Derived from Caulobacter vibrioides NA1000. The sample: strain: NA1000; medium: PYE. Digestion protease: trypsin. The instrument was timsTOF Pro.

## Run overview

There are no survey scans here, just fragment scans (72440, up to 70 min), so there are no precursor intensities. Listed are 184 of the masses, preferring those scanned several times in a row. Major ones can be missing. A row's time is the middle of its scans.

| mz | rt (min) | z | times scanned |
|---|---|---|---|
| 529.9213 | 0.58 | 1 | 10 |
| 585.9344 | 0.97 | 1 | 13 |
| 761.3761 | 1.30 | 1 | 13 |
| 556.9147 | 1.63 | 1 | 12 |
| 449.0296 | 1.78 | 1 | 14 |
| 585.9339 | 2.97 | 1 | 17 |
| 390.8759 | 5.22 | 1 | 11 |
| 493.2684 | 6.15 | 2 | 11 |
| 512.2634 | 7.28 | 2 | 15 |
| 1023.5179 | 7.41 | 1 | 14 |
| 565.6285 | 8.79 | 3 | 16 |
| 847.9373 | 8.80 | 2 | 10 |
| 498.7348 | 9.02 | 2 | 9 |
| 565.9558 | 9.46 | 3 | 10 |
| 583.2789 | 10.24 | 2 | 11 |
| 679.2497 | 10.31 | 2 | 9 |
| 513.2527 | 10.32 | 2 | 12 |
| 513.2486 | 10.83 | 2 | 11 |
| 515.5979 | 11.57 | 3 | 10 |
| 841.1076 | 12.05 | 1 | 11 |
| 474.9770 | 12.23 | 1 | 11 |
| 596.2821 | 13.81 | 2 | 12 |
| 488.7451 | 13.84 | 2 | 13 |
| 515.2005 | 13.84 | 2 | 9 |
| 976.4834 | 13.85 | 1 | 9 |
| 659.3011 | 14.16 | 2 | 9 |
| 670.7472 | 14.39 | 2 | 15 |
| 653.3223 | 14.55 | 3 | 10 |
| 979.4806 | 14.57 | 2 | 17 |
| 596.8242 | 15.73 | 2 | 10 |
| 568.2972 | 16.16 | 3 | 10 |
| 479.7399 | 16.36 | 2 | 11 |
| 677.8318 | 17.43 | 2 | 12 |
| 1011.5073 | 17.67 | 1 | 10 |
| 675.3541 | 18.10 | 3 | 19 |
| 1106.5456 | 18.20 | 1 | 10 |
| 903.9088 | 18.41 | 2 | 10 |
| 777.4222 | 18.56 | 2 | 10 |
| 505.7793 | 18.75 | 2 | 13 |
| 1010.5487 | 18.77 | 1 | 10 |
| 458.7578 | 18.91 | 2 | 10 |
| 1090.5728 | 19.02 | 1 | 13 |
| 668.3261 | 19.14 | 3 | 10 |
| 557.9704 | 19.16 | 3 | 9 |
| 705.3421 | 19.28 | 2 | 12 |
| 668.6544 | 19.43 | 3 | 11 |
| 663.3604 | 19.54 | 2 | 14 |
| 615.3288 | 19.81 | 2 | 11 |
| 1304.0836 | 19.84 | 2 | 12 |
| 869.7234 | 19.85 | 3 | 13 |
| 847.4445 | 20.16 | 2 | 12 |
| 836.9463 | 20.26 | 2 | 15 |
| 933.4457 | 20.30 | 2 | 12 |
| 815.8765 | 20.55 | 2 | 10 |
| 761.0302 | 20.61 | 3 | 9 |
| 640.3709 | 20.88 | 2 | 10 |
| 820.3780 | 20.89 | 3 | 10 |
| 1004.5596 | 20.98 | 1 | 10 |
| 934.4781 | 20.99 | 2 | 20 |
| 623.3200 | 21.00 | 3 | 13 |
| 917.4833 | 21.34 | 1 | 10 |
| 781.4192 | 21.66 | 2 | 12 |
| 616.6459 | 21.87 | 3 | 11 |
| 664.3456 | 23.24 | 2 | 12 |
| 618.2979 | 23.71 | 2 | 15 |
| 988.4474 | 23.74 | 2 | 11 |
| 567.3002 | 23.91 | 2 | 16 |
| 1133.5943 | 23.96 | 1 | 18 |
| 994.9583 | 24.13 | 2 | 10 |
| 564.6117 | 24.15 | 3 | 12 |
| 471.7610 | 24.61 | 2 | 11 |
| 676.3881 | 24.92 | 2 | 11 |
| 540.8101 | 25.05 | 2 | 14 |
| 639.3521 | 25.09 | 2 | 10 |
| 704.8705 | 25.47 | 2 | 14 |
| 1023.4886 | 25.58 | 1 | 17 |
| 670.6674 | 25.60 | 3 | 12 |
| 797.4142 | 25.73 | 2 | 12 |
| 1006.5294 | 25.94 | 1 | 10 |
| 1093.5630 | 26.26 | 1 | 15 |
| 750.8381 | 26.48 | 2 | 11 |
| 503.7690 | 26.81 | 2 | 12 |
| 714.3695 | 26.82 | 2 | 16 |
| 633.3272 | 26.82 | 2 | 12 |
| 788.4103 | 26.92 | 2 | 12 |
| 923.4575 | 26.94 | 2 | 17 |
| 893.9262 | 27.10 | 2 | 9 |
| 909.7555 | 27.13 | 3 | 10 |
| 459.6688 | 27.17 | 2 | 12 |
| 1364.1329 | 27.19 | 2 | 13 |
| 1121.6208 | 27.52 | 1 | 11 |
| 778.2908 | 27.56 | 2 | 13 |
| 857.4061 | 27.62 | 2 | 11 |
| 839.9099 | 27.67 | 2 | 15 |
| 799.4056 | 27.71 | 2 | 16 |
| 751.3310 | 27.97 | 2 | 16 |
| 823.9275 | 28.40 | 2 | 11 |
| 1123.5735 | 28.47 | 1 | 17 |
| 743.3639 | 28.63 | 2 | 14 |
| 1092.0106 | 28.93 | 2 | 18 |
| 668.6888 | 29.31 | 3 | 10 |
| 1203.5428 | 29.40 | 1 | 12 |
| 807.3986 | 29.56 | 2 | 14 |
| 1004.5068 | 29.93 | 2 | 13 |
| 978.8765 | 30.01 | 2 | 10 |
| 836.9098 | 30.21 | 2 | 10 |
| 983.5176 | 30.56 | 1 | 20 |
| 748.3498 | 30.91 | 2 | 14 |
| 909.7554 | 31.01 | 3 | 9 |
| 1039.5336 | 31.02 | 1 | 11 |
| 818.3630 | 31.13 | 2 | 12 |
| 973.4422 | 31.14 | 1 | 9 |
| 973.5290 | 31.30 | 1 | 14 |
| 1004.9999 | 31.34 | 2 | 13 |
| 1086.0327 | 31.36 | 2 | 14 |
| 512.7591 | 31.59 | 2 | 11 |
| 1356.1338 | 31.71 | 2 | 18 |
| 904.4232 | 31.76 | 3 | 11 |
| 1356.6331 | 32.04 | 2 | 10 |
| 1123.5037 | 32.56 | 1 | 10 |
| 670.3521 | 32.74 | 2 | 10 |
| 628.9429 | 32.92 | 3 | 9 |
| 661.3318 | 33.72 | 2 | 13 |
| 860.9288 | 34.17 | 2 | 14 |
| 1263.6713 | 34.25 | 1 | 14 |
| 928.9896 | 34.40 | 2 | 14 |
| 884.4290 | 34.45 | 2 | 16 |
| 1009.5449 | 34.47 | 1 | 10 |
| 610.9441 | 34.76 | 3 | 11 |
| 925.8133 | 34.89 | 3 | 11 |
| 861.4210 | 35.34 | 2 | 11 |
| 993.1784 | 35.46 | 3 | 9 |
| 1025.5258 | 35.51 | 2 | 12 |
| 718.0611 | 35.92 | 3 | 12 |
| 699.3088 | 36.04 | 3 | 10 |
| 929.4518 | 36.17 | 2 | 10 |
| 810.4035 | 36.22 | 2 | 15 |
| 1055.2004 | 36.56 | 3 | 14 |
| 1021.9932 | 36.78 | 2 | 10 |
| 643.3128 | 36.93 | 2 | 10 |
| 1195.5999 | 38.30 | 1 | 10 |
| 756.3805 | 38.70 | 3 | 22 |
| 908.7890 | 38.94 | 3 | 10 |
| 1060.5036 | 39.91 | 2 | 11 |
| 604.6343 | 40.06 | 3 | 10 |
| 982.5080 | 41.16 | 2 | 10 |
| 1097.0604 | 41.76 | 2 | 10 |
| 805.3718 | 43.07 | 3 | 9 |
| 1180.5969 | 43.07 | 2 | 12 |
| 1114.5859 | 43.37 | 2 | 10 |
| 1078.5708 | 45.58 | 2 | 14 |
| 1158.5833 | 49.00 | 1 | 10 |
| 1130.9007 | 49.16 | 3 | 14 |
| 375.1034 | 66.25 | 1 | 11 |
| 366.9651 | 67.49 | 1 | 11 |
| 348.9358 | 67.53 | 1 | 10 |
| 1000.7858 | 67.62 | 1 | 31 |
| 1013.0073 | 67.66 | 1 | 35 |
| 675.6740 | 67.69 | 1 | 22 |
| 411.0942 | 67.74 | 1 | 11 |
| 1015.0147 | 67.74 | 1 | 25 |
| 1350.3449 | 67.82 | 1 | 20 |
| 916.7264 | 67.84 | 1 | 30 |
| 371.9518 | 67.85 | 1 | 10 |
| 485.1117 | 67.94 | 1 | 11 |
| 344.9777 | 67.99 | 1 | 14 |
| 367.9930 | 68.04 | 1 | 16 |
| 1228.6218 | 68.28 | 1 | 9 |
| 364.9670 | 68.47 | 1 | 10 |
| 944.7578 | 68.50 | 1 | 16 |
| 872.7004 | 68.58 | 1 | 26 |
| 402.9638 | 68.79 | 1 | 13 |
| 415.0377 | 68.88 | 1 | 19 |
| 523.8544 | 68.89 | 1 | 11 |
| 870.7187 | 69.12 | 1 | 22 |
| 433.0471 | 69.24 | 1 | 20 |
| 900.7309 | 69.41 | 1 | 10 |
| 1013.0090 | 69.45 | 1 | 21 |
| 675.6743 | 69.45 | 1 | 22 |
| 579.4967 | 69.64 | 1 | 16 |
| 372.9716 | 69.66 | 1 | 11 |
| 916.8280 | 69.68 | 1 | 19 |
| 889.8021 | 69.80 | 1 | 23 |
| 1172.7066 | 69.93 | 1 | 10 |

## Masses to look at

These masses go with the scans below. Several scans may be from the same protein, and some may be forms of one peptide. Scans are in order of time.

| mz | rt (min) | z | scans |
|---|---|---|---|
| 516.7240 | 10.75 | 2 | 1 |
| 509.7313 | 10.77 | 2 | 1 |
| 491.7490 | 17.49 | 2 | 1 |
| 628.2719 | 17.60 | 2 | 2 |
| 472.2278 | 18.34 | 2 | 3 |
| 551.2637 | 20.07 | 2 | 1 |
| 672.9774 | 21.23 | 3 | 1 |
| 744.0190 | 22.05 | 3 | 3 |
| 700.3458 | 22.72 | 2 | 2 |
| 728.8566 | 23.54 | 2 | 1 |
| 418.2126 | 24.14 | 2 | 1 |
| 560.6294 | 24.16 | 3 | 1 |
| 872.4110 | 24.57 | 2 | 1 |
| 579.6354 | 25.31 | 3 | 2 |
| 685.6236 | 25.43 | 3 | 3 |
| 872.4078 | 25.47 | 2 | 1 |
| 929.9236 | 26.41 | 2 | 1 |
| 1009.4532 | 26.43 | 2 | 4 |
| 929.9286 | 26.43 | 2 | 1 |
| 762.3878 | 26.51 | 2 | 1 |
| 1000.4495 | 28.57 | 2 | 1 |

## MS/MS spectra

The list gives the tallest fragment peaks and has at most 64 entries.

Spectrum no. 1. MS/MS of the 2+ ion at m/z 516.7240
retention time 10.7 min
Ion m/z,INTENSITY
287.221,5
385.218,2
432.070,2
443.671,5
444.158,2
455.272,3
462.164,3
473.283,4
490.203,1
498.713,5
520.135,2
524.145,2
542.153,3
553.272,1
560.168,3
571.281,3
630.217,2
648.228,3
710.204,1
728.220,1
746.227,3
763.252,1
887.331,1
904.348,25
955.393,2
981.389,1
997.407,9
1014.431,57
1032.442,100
Fragment assignments: none made
Best hit: no reliable match

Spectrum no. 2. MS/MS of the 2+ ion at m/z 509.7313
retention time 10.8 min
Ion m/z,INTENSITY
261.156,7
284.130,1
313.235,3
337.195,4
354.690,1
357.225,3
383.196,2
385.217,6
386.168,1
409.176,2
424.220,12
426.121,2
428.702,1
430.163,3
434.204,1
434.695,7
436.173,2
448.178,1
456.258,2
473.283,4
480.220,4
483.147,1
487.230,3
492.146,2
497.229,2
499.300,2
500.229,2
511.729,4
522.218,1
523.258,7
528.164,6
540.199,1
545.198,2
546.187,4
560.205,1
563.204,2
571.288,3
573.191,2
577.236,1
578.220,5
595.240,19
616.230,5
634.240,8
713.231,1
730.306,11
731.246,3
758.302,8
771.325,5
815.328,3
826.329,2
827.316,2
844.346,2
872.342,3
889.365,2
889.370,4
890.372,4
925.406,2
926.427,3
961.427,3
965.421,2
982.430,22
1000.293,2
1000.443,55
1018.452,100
Fragment assignments: 261.156 y3, 357.225 a3, 385.217 b3, 424.220 y4, 456.258 b4, 545.198 y5-H2O, 563.204 y5, 577.236 b5-H2O, 578.220 b5-NH3, 595.240 b5, 616.230 y6-H2O, 634.240 y6, 730.306 a6, 731.246 y7-H2O, 758.302 b6, 815.328 b7, 844.346 y8-H2O, 872.342 b8, 1018.452 prec
Best hit: RLDADYGGK, carrying an aluminium ion in place of three protons (+23.958 Da) at an undetermined site - good
Protein: TonB-dependent receptor (CCNA_03248, A0A0H3CB68)

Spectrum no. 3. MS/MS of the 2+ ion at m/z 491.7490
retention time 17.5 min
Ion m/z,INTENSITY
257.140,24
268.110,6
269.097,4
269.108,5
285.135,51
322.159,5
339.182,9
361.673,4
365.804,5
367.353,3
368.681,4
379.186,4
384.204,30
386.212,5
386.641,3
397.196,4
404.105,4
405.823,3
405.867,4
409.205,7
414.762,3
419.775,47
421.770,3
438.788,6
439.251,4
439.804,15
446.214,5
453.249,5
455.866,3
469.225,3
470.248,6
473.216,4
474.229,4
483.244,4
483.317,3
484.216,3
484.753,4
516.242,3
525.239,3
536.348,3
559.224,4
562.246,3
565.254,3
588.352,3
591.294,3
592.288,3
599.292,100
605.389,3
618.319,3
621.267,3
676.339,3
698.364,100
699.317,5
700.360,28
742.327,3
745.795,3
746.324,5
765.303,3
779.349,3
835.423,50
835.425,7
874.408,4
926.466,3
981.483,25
Fragment assignments: 257.140 a2, 285.135 b2, 384.204 b3, 599.292 y5, 698.364 y6, 835.423 y7
Best hit: FHVGGFYR - good
Protein: TonB-dependent receptor (CCNA_03248, A0A0H3CB68)

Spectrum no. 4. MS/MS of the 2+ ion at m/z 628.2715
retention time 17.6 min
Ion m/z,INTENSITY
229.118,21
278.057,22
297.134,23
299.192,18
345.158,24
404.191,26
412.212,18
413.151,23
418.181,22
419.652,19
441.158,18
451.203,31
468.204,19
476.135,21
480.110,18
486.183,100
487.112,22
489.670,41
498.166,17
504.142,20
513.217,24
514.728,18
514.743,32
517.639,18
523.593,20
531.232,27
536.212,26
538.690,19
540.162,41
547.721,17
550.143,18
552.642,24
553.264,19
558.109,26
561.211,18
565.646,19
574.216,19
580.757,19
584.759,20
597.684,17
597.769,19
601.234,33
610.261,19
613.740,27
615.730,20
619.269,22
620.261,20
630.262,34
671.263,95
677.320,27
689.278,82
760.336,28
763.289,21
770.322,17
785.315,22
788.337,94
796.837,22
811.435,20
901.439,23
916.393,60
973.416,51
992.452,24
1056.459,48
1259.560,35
Fragment assignments: 468.204 y4, 486.183 b5-H2O, 561.211 b6, 619.269 prec-H2O^2, 671.263 b8-H2O, 677.320 y7-H2O, 760.336 a9, 770.322 b9-H2O, 788.337 b9, 916.393 b10, 973.416 b11, 1056.459 b12-H2O
Best hit: TGDTEGGAVQGTY - fair
Protein: TonB-dependent receptor (CCNA_03248, A0A0H3CB68), if the peptide is right

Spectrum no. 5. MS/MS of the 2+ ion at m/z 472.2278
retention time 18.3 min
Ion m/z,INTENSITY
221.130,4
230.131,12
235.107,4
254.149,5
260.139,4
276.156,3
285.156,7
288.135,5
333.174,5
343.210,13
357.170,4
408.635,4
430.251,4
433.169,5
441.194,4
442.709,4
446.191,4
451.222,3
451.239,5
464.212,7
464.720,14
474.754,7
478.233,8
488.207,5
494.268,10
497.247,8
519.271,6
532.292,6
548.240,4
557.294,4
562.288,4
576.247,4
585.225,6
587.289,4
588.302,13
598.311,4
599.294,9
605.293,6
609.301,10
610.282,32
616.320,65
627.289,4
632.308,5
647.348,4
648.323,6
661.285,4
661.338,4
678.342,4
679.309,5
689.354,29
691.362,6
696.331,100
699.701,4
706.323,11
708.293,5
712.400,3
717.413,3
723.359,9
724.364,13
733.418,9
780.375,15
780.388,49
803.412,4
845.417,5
Fragment assignments: 276.156 y2, 333.174 y3, 478.233 y4-H2O, 610.282 y5, 723.359 y6, 780.388 y7
Best hit: YGLNYGEK - firm
Protein: TonB-dependent receptor (CCNA_03248, A0A0H3CB68)

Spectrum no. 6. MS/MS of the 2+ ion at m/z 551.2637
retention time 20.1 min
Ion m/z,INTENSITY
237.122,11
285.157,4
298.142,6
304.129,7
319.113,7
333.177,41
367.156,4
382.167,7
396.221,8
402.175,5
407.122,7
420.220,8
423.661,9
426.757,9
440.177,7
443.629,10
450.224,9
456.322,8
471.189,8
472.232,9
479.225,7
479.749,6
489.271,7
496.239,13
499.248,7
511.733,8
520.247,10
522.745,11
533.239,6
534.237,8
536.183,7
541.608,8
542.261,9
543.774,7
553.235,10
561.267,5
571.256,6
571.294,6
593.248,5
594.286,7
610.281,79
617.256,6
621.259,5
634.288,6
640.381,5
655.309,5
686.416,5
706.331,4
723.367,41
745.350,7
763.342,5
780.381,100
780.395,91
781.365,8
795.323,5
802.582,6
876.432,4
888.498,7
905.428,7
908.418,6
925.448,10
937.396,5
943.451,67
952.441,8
Against scan 5, this peptide measures about 158.07 Da heavier. Shared peaks include scan 5's y3, y5, y6 and y7.
Fragment assignments: 285.157 internal GLN, 304.129 b3-H2O, 333.177 y3, 472.232 y8^2, 496.239 y4, 522.745 y9^2, 542.261 prec-H2O^2, 593.248 y5-NH3, 610.281 y5, 706.331 y6-NH3, 723.367 y6, 780.395 y7, 925.448 y8-H2O, 937.396 b9-H2O, 943.451 y8
Best hit: GTYGLNYGEK - firm
Protein: TonB-dependent receptor (CCNA_03248, A0A0H3CB68)

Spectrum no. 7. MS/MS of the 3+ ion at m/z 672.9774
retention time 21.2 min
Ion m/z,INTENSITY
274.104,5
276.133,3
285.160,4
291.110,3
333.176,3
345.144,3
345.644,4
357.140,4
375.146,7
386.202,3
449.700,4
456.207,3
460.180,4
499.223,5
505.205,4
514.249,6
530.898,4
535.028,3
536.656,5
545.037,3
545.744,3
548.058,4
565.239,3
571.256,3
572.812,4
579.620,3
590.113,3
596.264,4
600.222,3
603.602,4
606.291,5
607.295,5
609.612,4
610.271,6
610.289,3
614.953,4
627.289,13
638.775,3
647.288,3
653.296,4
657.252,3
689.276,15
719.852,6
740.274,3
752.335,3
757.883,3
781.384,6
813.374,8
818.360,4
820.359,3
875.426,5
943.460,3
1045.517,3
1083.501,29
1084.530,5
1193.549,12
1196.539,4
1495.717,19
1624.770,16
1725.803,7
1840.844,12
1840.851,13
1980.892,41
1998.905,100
Against scan 6, the neutral mass is about 915.40 Da heavier. Shared peaks include that scan's y3, y5 and y8.
Fragment assignments: 274.104 b3, 285.160 internal VQG, 333.176 y3, 345.144 internal TEGG, 357.140 b4-H2O, 375.146 b4, 386.202 internal VQGT, 514.249 y9-NH3^2, 600.222 b7-H2O, 606.291 y11-H2O^2, 610.289 y5, 689.276 b8, 719.852 y14-H2O^2, 813.374 y16-NH3^2, 943.460 y8, 1083.501 y10-H2O, 1495.717 y15-H2O, 1624.770 y16-H2O, 1725.803 y17-H2O, 1840.844 y18-H2O
Best hit: TGDTEGGAVQGTYGLNYGEK - good
Protein: TonB-dependent receptor (CCNA_03248, A0A0H3CB68)

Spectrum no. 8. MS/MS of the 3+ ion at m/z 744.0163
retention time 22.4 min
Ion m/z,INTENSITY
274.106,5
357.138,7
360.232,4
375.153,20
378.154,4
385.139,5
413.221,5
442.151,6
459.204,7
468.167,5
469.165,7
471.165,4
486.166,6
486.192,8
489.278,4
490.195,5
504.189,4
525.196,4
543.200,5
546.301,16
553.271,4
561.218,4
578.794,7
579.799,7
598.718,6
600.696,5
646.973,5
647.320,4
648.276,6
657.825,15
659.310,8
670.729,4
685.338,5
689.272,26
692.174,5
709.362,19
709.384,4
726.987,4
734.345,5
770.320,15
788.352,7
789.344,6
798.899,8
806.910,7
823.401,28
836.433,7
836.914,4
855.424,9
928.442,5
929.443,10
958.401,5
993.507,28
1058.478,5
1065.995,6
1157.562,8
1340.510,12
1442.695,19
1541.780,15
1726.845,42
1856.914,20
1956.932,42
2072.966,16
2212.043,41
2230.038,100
Relative to scan 7, the neutral mass is about 213.12 Da heavier. Recurring here: that scan's b3, b4 and b8. Moved by the same mass: that scan's y3 to 546.301 (y4 here), y5 to 823.401 (y6 here).
Fragment assignments: 274.106 b3, 357.138 b4-H2O, 360.232 y2, 375.153 b4, 486.192 b5-H2O, 489.278 y3, 504.189 b5, 543.200 b6-H2O, 546.301 y4, 561.218 b6, 578.794 y9^2, 657.825 y11^2, 689.272 b8, 709.362 y5, 770.320 b9-H2O, 788.352 b9, 806.910 y14^2, 823.401 y6, 855.424 y16-NH3^2, 928.442 y17^2, 993.507 y8, 1442.695 y12, 1541.780 y13, 1726.845 y16, 1956.932 y18, 2230.038 prec
Best hit: TGDTEGGAVQGTYGLNYGEK(+57.02)R - fair
Protein: TonB-dependent receptor (CCNA_03248, A0A0H3CB68), if the peptide is right

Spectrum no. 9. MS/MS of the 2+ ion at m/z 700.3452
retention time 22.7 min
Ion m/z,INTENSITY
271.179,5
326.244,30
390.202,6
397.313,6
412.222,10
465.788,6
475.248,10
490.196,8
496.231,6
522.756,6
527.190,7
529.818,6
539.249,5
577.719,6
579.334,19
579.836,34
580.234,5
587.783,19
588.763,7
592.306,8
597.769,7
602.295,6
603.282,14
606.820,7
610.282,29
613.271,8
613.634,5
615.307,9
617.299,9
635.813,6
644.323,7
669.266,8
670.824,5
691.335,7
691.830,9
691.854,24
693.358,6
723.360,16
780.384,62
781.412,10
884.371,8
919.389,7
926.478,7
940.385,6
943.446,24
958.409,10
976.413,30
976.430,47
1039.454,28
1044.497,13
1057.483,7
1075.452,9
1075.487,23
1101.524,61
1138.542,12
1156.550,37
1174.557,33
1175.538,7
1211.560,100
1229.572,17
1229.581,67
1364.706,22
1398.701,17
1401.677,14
Compared with scan 6, this peptide measures about 298.16 Da heavier. Recurring here: that scan's y4, y5, y6, y7, y8 and y9^2.
Fragment assignments: 271.179 a3, 496.231 y4, 522.756 y9^2, 602.295 b6-H2O, 603.282 b6-NH3, 610.282 y5, 691.335 prec-H2O^2, 691.830 prec-NH3^2, 723.360 y6, 780.384 y7, 943.446 y8, 1044.497 y9, 1101.524 y10, 1211.560 y11-H2O, 1229.581 y11
Best hit: AVQGTYGLNYGEK - firm
Protein: TonB-dependent receptor (CCNA_03248, A0A0H3CB68)

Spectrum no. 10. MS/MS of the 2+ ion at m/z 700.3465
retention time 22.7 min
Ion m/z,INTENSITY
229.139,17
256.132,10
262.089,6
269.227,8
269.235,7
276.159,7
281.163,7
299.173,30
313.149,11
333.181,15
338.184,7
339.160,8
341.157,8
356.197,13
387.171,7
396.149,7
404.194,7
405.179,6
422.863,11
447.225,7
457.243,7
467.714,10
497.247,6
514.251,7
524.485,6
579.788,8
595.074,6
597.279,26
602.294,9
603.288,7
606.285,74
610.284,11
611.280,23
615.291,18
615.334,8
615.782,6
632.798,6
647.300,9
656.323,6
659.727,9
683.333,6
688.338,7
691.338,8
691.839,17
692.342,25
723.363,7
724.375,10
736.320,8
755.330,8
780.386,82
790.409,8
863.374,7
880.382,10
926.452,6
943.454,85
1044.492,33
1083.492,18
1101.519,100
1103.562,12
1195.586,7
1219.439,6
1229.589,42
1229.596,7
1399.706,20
Same precursor as scan 9 and at about the same time. The peaks in common include scan 9's y5, y6, y7, y8, y9, y10 and y11.
Fragment assignments: 276.159 y2, 281.163 b3-H2O, 299.173 b3, 333.181 y3, 338.184 b4-H2O, 339.160 b4-NH3, 356.197 b4, 457.243 b5, 602.294 b6-H2O, 603.288 b6-NH3, 606.285 y11-H2O^2, 610.284 y5, 615.291 y11^2, 656.323 y12-NH3^2, 691.338 prec-H2O^2, 691.839 prec-NH3^2, 692.342 prec-NH3^2 M+1, 723.363 y6, 780.386 y7, 790.409 b8, 943.454 y8, 1044.492 y9, 1083.492 y10-H2O, 1101.519 y10, 1229.589 y11
Best hit: AVQGTYGLNYGEK - firm
Protein: TonB-dependent receptor (CCNA_03248, A0A0H3CB68)

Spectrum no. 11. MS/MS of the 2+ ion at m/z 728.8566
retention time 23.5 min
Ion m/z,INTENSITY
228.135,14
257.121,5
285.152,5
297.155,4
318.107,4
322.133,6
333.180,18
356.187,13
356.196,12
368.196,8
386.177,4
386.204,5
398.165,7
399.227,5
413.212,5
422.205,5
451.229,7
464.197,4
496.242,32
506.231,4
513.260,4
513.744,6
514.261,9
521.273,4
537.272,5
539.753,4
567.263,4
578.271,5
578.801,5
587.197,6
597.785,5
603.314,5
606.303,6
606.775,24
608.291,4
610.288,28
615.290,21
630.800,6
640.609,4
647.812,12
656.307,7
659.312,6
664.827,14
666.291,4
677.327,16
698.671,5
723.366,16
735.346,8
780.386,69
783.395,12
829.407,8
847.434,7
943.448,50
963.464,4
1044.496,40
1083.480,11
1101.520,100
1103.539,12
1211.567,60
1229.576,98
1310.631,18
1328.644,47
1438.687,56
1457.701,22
Relative to scan 10, the neutral mass is about 57.02 Da heavier. Recurring here: scan 10's y5, y6, y7, y8, y9, y10, y11 and y11^2. Moved by the same mass: scan 10's b3 to 356.196 (b4 here), b4 to 413.212 (b5 here), b5 to 514.261 (b6 here), b8 to 847.434 (b9 here).
Fragment assignments: 228.135 b3, 333.180 y3, 356.196 b4, 386.204 internal VQGT, 413.212 b5, 496.242 y4, 513.744 y9-H2O^2, 514.261 b6, 606.775 y11-NH3^2, 610.288 y5, 615.290 y11^2, 656.307 y12-NH3^2, 659.312 b7-H2O, 664.827 y12^2, 677.327 b7, 723.366 y6, 780.386 y7, 829.407 b9-H2O, 847.434 b9, 943.448 y8, 1044.496 y9, 1101.520 y10, 1211.567 y11-H2O, 1229.576 y11, 1310.631 y12-H2O, 1328.644 y12
Best hit: GAVQGTYGLNYGEK - firm
Protein: TonB-dependent receptor (CCNA_03248, A0A0H3CB68)

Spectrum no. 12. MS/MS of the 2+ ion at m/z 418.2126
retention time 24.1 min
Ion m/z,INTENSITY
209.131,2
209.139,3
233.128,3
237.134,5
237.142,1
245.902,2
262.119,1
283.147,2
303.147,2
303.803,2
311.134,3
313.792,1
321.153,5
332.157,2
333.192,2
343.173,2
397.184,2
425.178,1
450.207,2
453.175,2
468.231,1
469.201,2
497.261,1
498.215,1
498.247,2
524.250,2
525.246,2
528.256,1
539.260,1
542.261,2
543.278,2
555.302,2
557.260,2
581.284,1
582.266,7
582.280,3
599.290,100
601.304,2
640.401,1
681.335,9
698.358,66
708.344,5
Compared with scan 3, the neutral mass is about 147.07 Da lighter. Recurring here: scan 3's y5 and y6. Moved by the same mass: scan 3's b3 to 237.134 (b2 here).
Fragment assignments: 209.139 a2, 237.134 b2, 262.119 internal GGF, 321.153 y2-NH3, 468.231 y3-NH3, 498.247 b5, 525.246 y4-NH3, 582.266 y5-NH3, 599.290 y5, 681.335 y6-NH3, 698.358 y6
Best hit: HVGGFYR - good
Protein: TonB-dependent receptor (CCNA_03248, A0A0H3CB68)

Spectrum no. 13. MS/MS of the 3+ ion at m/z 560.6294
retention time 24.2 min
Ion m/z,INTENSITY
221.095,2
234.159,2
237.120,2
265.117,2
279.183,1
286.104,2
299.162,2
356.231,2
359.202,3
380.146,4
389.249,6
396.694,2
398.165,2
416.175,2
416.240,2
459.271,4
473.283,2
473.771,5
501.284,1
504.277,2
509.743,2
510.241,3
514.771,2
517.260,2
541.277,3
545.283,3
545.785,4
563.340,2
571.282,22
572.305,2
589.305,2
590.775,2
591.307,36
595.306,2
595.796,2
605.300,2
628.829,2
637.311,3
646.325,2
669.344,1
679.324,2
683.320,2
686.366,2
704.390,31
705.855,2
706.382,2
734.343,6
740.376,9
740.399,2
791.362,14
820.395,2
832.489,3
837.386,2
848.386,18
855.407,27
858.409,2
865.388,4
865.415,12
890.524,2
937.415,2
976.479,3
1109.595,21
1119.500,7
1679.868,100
Fragment assignments: 356.231 internal GGKI, 389.249 y3, 473.771 y9^2, 504.277 y4, 545.283 b10^2, 545.785 b10^2 M+1, 571.282 b5, 591.307 y5, 637.311 b12-H2O^2, 646.325 b12^2, 704.390 y6, 705.855 y13^2, 734.343 b6, 791.362 b7, 820.395 a8, 832.489 y7, 848.386 b8, 976.479 b9, 1109.595 y10, 1679.868 prec
Best hit: RLDADYGGKISDTLR - firm
Protein: TonB-dependent receptor (CCNA_03248, A0A0H3CB68)

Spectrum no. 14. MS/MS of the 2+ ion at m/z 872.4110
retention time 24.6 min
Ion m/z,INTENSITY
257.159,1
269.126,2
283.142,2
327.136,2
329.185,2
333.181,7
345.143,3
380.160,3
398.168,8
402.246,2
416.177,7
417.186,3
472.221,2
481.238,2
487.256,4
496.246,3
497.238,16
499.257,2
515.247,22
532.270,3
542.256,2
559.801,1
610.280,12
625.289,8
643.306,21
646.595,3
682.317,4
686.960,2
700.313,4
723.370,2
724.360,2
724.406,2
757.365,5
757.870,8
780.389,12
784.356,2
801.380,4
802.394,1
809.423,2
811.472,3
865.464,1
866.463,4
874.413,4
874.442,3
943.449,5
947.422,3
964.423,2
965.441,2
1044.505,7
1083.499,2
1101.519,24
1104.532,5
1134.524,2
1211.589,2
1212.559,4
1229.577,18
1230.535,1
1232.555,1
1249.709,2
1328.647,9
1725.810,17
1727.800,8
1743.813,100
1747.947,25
Against scan 7, the neutral mass is about 273.10 Da lighter. The peaks in common include that scan's y3, y5 and y8. Moved by the same mass: that scan's b8 to 416.177 (b5 here).
Fragment assignments: 327.136 b4-H2O, 333.181 y3, 345.143 b4, 398.168 b5-H2O, 416.177 b5, 472.221 y8^2, 496.246 y4, 497.238 b6-H2O, 515.247 b6, 542.256 y10-H2O^2, 610.280 y5, 625.289 b7-H2O, 643.306 b7, 682.317 b8-H2O, 700.313 b8, 723.370 y6, 757.365 y15^2, 757.870 y15^2 M+1, 780.389 y7, 784.356 b9-NH3, 801.380 b9, 943.449 y8, 947.422 b10-NH3, 964.423 b10, 1044.505 y9, 1083.499 y10-H2O, 1101.519 y10, 1134.524 b12, 1211.589 y11-H2O, 1212.559 y11-NH3, 1229.577 y11, 1328.647 y12, 1743.813 prec
Best hit: TEGGAVQGTYGLNYGEK - firm
Protein: TonB-dependent receptor (CCNA_03248, A0A0H3CB68)

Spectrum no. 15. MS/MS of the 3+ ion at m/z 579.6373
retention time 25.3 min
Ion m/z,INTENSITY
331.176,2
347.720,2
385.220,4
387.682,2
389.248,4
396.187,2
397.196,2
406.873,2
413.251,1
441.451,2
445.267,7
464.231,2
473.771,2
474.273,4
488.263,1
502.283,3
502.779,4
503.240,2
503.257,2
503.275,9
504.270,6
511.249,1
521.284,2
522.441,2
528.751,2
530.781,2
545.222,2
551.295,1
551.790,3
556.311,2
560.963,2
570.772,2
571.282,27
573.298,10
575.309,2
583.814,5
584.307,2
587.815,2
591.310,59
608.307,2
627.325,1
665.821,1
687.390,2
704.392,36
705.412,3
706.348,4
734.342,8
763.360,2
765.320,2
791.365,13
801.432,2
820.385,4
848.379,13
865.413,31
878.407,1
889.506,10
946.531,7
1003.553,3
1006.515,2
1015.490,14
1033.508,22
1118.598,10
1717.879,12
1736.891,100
Against scan 13, the neutral mass is about 57.02 Da heavier. Shared peaks include that scan's b5, b6, b7, b8, y3, y4, y5 and y6. Moved by the same mass, divided by the ion's charge: that scan's b9 to 1033.508, y7 to 889.506, y9^2 to 502.283.
Fragment assignments: 385.220 b3, 387.682 b7-NH3^2, 389.248 y3, 396.187 b7^2, 413.251 internal GGK(+57.02)I, 445.267 y7^2, 473.771 y8^2, 502.283 y9^2, 504.270 y4, 571.282 b5, 573.298 y5-H2O, 575.309 y10-NH3^2, 583.814 y10^2, 591.310 y5, 608.307 b11-H2O^2, 665.821 b12-H2O^2, 704.392 y6, 706.348 a6, 734.342 b6, 791.365 b7, 848.379 b8, 889.506 y7, 946.531 y8, 1003.553 y9, 1015.490 b9-H2O, 1033.508 b9, 1736.891 prec
Best hit: RLDADYGGK(+57.02)ISDTLR - good
Protein: TonB-dependent receptor (CCNA_03248, A0A0H3CB68)

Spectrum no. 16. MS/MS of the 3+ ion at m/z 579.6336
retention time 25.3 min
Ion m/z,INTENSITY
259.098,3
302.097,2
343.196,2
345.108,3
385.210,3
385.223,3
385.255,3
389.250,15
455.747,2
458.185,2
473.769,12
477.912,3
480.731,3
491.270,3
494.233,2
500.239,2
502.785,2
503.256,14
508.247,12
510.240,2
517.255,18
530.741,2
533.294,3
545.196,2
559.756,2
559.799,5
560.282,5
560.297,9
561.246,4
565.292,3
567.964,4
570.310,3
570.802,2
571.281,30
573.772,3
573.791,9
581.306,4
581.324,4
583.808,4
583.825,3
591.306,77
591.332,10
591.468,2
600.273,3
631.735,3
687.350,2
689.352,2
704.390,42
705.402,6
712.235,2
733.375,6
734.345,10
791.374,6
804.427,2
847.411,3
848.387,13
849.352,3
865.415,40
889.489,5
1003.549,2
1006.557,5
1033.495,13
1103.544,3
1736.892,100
The same precursor as scan 15 and at about the same time. Shared peaks include that scan's b8, b9, y3, y5, y6, y8^2, y9 and y10^2.
Fragment assignments: 302.097 internal DAD, 385.223 b3, 389.250 y3, 473.769 y8^2, 508.247 b9-H2O^2, 517.255 b9^2, 565.292 b10-NH3^2, 571.281 b5, 573.791 b10^2, 583.808 y10^2, 591.306 y5, 704.390 y6, 734.345 b6, 791.374 b7, 848.387 b8, 1003.549 y9, 1033.495 b9, 1736.892 prec
Best hit: RLDADYGGK(+57.02)ISDTLR - good
Protein: TonB-dependent receptor (CCNA_03248, A0A0H3CB68)

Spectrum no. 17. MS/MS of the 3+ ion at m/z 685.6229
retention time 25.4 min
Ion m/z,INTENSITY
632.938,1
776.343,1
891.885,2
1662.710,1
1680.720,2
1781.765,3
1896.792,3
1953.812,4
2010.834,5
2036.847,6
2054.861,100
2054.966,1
Fragment assignments: 632.938 y18^3, 1662.710 y16-H2O, 1680.720 y16, 1781.765 y17, 1896.792 y18, 1953.812 y19, 2054.861 prec
Best hit: TGDTEGGAVQGTYGLNYGEK, carrying a calcium ion in place of two protons (+37.947 Da) at an undetermined site - tentative
Protein: TonB-dependent receptor (CCNA_03248, A0A0H3CB68), if the peptide is right

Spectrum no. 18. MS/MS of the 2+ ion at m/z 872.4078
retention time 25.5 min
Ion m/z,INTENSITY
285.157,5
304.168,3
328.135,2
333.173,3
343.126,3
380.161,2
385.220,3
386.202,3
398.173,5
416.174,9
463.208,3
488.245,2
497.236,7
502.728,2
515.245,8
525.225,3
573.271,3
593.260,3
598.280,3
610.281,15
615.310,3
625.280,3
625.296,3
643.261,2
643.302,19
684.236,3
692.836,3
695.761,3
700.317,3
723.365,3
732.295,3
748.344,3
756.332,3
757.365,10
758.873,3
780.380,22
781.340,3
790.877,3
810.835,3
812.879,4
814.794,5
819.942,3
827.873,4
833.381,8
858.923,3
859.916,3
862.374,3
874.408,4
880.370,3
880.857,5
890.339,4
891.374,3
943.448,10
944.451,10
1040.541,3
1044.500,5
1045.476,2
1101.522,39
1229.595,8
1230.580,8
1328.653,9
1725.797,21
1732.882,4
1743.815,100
Same precursor as scan 14. The peaks in common include scan 14's y6, y7, y8, y9, y10, y11, y12 and y15^2.
Fragment assignments: 285.157 internal VQG, 333.173 y3, 386.202 internal VQGT, 398.173 b5-H2O, 416.174 b5, 497.236 b6-H2O, 515.245 b6, 593.260 y5-NH3, 610.281 y5, 615.310 a7, 625.296 b7-H2O, 643.302 b7, 700.317 b8, 723.365 y6, 757.365 y15^2, 780.380 y7, 812.879 y16-H2O^2, 943.448 y8, 944.451 y8 M+1, 1044.500 y9, 1101.522 y10, 1229.595 y11, 1230.580 b13-H2O, 1328.653 y12, 1743.815 prec
Best hit: TEGGAVQGTYGLNYGEK - firm
Protein: TonB-dependent receptor (CCNA_03248, A0A0H3CB68)

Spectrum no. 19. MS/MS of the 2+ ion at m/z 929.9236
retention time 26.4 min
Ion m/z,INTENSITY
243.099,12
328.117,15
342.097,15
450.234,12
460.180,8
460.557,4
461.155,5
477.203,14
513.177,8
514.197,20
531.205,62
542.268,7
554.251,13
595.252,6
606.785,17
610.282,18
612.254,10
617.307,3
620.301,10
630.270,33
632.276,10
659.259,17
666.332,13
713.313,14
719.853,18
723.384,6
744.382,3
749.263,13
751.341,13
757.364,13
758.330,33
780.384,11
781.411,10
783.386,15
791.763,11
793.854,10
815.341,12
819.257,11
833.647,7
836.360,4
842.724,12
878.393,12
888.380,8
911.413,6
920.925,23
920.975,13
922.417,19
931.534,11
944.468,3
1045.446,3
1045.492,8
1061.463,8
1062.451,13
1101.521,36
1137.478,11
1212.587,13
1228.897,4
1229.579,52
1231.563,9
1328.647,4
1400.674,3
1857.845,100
Relative to scan 14, this peptide measures about 115.03 Da heavier. The peaks in common include that scan's y5, y7, y10, y11, y12 and y15^2. Moved by the same mass: that scan's b5 to 531.205 (b6 here), b6 to 630.270 (b7 here), b7 to 758.330 (b8 here), b8 to 815.341 (b9 here).
Fragment assignments: 328.117 b3-H2O, 531.205 b6, 606.785 y11-NH3^2, 610.282 y5, 612.254 b7-H2O, 630.270 b7, 719.853 y14-H2O^2, 757.364 y15^2, 758.330 b8, 780.384 y7, 815.341 b9, 920.925 prec-H2O^2, 1061.463 b11-H2O, 1101.521 y10, 1229.579 y11, 1231.563 b13-H2O, 1328.647 y12
Best hit: DTEGGAVQGTYGLNYGEK - good
Protein: TonB-dependent receptor (CCNA_03248, A0A0H3CB68)

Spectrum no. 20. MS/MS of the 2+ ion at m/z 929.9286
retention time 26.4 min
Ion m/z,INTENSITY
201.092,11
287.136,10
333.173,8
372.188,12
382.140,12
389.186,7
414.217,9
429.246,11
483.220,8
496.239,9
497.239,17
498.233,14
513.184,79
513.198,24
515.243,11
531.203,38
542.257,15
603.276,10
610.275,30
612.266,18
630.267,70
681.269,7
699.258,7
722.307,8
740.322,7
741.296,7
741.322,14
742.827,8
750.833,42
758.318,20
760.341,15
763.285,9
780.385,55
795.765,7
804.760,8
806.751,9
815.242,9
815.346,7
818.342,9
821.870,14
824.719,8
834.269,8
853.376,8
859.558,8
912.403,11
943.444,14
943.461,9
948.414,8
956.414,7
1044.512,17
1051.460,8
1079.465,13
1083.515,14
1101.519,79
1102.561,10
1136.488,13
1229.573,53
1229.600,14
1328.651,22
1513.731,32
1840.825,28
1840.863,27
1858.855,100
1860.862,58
The same precursor as scan 19 and at about the same time. Shared peaks include scan 19's b7, b8, b9, y5, y7, y10, y11 and y12.
Fragment assignments: 287.136 internal QGT, 333.173 y3, 496.239 y4, 513.198 b6-H2O, 531.203 b6, 542.257 y10-H2O^2, 610.275 y5, 612.266 b7-H2O, 630.267 b7, 740.322 b8-H2O, 741.296 b8-NH3, 758.318 b8, 780.385 y7, 815.346 b9, 943.444 y8, 1044.512 y9, 1051.460 a11, 1079.465 b11, 1083.515 y10-H2O, 1101.519 y10, 1136.488 b12, 1229.573 y11, 1328.651 y12, 1513.731 y15
Best hit: DTEGGAVQGTYGLNYGEK - firm
Protein: TonB-dependent receptor (CCNA_03248, A0A0H3CB68)

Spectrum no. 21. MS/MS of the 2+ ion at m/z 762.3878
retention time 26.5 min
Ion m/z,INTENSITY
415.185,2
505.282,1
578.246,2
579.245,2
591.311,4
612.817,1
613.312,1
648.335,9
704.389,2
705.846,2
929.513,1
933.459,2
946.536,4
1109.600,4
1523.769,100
Against scan 13, the neutral mass is about 156.11 Da lighter. Recurring here: that scan's y5, y6, y10 and y13^2. Moved by the same mass: that scan's b5 to 415.185 (b4 here), b6 to 578.246 (b5 here).
Fragment assignments: 415.185 b4, 578.246 b5, 591.311 y5, 612.817 y11^2, 648.335 y12^2, 704.389 y6, 705.846 y13^2, 929.513 y9-NH3, 933.459 b9, 946.536 y9, 1109.600 y10, 1523.769 prec
Best hit: LDADYGGKISDTLR - firm
Protein: TonB-dependent receptor (CCNA_03248, A0A0H3CB68)

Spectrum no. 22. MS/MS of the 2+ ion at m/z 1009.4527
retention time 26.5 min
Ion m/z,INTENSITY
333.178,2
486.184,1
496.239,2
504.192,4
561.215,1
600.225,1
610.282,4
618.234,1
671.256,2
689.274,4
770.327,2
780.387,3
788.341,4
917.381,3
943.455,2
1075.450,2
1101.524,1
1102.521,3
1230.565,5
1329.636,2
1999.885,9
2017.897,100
Compared with scan 7, this peptide measures about 0.98 Da heavier. Shared peaks include scan 7's b8, y3, y5 and y8.
Fragment assignments: 333.178 y3, 486.184 b5-H2O, 496.239 y4, 504.192 b5, 561.215 b6, 600.225 b7-H2O, 610.282 y5, 618.234 b7, 671.256 b8-H2O, 689.274 b8, 770.327 b9-H2O, 780.387 y7, 788.341 b9, 917.381 b10, 943.455 y8, 1075.450 b12, 1101.524 y10, 1230.565 y11, 1329.636 y12, 2017.897 prec
Best hit: TGDTEGGAVQ(+0.98)GTYGLNYGEK - firm
Protein: TonB-dependent receptor (CCNA_03248, A0A0H3CB68)

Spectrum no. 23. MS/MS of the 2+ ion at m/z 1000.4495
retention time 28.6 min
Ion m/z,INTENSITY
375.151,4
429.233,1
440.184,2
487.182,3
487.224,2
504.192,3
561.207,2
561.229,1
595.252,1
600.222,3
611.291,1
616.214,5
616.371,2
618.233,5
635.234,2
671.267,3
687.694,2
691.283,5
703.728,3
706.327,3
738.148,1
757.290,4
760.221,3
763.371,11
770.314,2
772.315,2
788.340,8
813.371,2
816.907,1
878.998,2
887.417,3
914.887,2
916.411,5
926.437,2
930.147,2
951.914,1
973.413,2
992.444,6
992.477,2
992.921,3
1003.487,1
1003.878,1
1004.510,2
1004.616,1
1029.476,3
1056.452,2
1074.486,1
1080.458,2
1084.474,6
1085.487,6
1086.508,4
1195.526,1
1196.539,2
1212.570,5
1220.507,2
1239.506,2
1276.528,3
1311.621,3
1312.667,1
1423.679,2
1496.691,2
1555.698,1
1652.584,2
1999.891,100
Against scan 22, this peptide measures about 18.01 Da lighter. Shared peaks include that scan's b5, b6, b7 and b9. Moved by the same mass: scan 22's y11 to 1212.570, y12 to 1311.621.
Fragment assignments: 375.151 b4, 504.192 b5, 561.207 b6, 600.222 b7-H2O, 618.233 b7, 671.267 b8-H2O, 706.327 y6, 763.371 y7, 788.340 b9, 813.371 y16^2, 916.411 b10, 926.437 y8, 973.413 b11, 1056.452 b12-H2O, 1074.486 b12, 1084.474 y10, 1195.526 y11-NH3, 1212.570 y11, 1220.507 b13-NH3, 1276.528 b14-H2O, 1311.621 y12, 1496.691 y15, 1999.891 prec
Best hit: TGDTEGGAVQGTYGLN(-17.03)YGEK - fair
Protein: TonB-dependent receptor (CCNA_03248, A0A0H3CB68), if the peptide is right

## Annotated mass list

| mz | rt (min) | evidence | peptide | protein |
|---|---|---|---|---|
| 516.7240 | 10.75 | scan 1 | not assigned | - |
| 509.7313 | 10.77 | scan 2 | RLDADYGGK + an aluminium ion in place of three protons (+23.958 Da) (site open) | TonB-dependent receptor (A0A0H3CB68) |
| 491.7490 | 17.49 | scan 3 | FHVGGFYR | TonB-dependent receptor (A0A0H3CB68) |
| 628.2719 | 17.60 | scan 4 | TGDTEGGAVQGTY (uncertain) | TonB-dependent receptor (A0A0H3CB68), if the peptide is right |
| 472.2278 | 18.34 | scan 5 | YGLNYGEK | TonB-dependent receptor (A0A0H3CB68) |
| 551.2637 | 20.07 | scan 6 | GTYGLNYGEK | TonB-dependent receptor (A0A0H3CB68) |
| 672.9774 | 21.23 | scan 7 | TGDTEGGAVQGTYGLNYGEK | TonB-dependent receptor (A0A0H3CB68) |
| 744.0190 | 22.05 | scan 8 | TGDTEGGAVQGTYGLNYGEK(+57.02)R (uncertain) | TonB-dependent receptor (A0A0H3CB68), if the peptide is right |
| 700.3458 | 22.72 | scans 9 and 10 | AVQGTYGLNYGEK | TonB-dependent receptor (A0A0H3CB68) |
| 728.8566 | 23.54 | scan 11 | GAVQGTYGLNYGEK | TonB-dependent receptor (A0A0H3CB68) |
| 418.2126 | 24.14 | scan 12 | HVGGFYR | TonB-dependent receptor (A0A0H3CB68) |
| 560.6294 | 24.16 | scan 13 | RLDADYGGKISDTLR | TonB-dependent receptor (A0A0H3CB68) |
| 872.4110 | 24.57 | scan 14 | TEGGAVQGTYGLNYGEK | TonB-dependent receptor (A0A0H3CB68) |
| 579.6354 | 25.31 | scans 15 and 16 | RLDADYGGK(+57.02)ISDTLR | TonB-dependent receptor (A0A0H3CB68) |
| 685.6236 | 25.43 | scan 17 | TGDTEGGAVQGTYGLNYGEK with a calcium ion in place of two protons (+37.947 Da) (unlocalised) (only a guess) | TonB-dependent receptor (A0A0H3CB68), if the peptide is right |
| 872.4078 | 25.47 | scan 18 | TEGGAVQGTYGLNYGEK | TonB-dependent receptor (A0A0H3CB68) |
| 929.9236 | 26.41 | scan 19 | DTEGGAVQGTYGLNYGEK | TonB-dependent receptor (A0A0H3CB68) |
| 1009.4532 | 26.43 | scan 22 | TGDTEGGAVQ(+0.98)GTYGLNYGEK | TonB-dependent receptor (A0A0H3CB68) |
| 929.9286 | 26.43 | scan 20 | DTEGGAVQGTYGLNYGEK | TonB-dependent receptor (A0A0H3CB68) |
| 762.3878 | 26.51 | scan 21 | LDADYGGKISDTLR | TonB-dependent receptor (A0A0H3CB68) |
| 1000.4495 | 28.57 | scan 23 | TGDTEGGAVQGTYGLN(-17.03)YGEK (uncertain) | TonB-dependent receptor (A0A0H3CB68), if the peptide is right |

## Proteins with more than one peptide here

- Scans 2, 3, 5, 6, 7, 9, 10, 11, 12, 13, 14, 15, 16, 18, 19, 20, 21 and 22: 12 peptides of TonB-dependent receptor (CCNA_03248, A0A0H3CB68). These scans cover residues 179-221 of its 837 residues. Scans 4, 8, 17 and 23 may belong here too.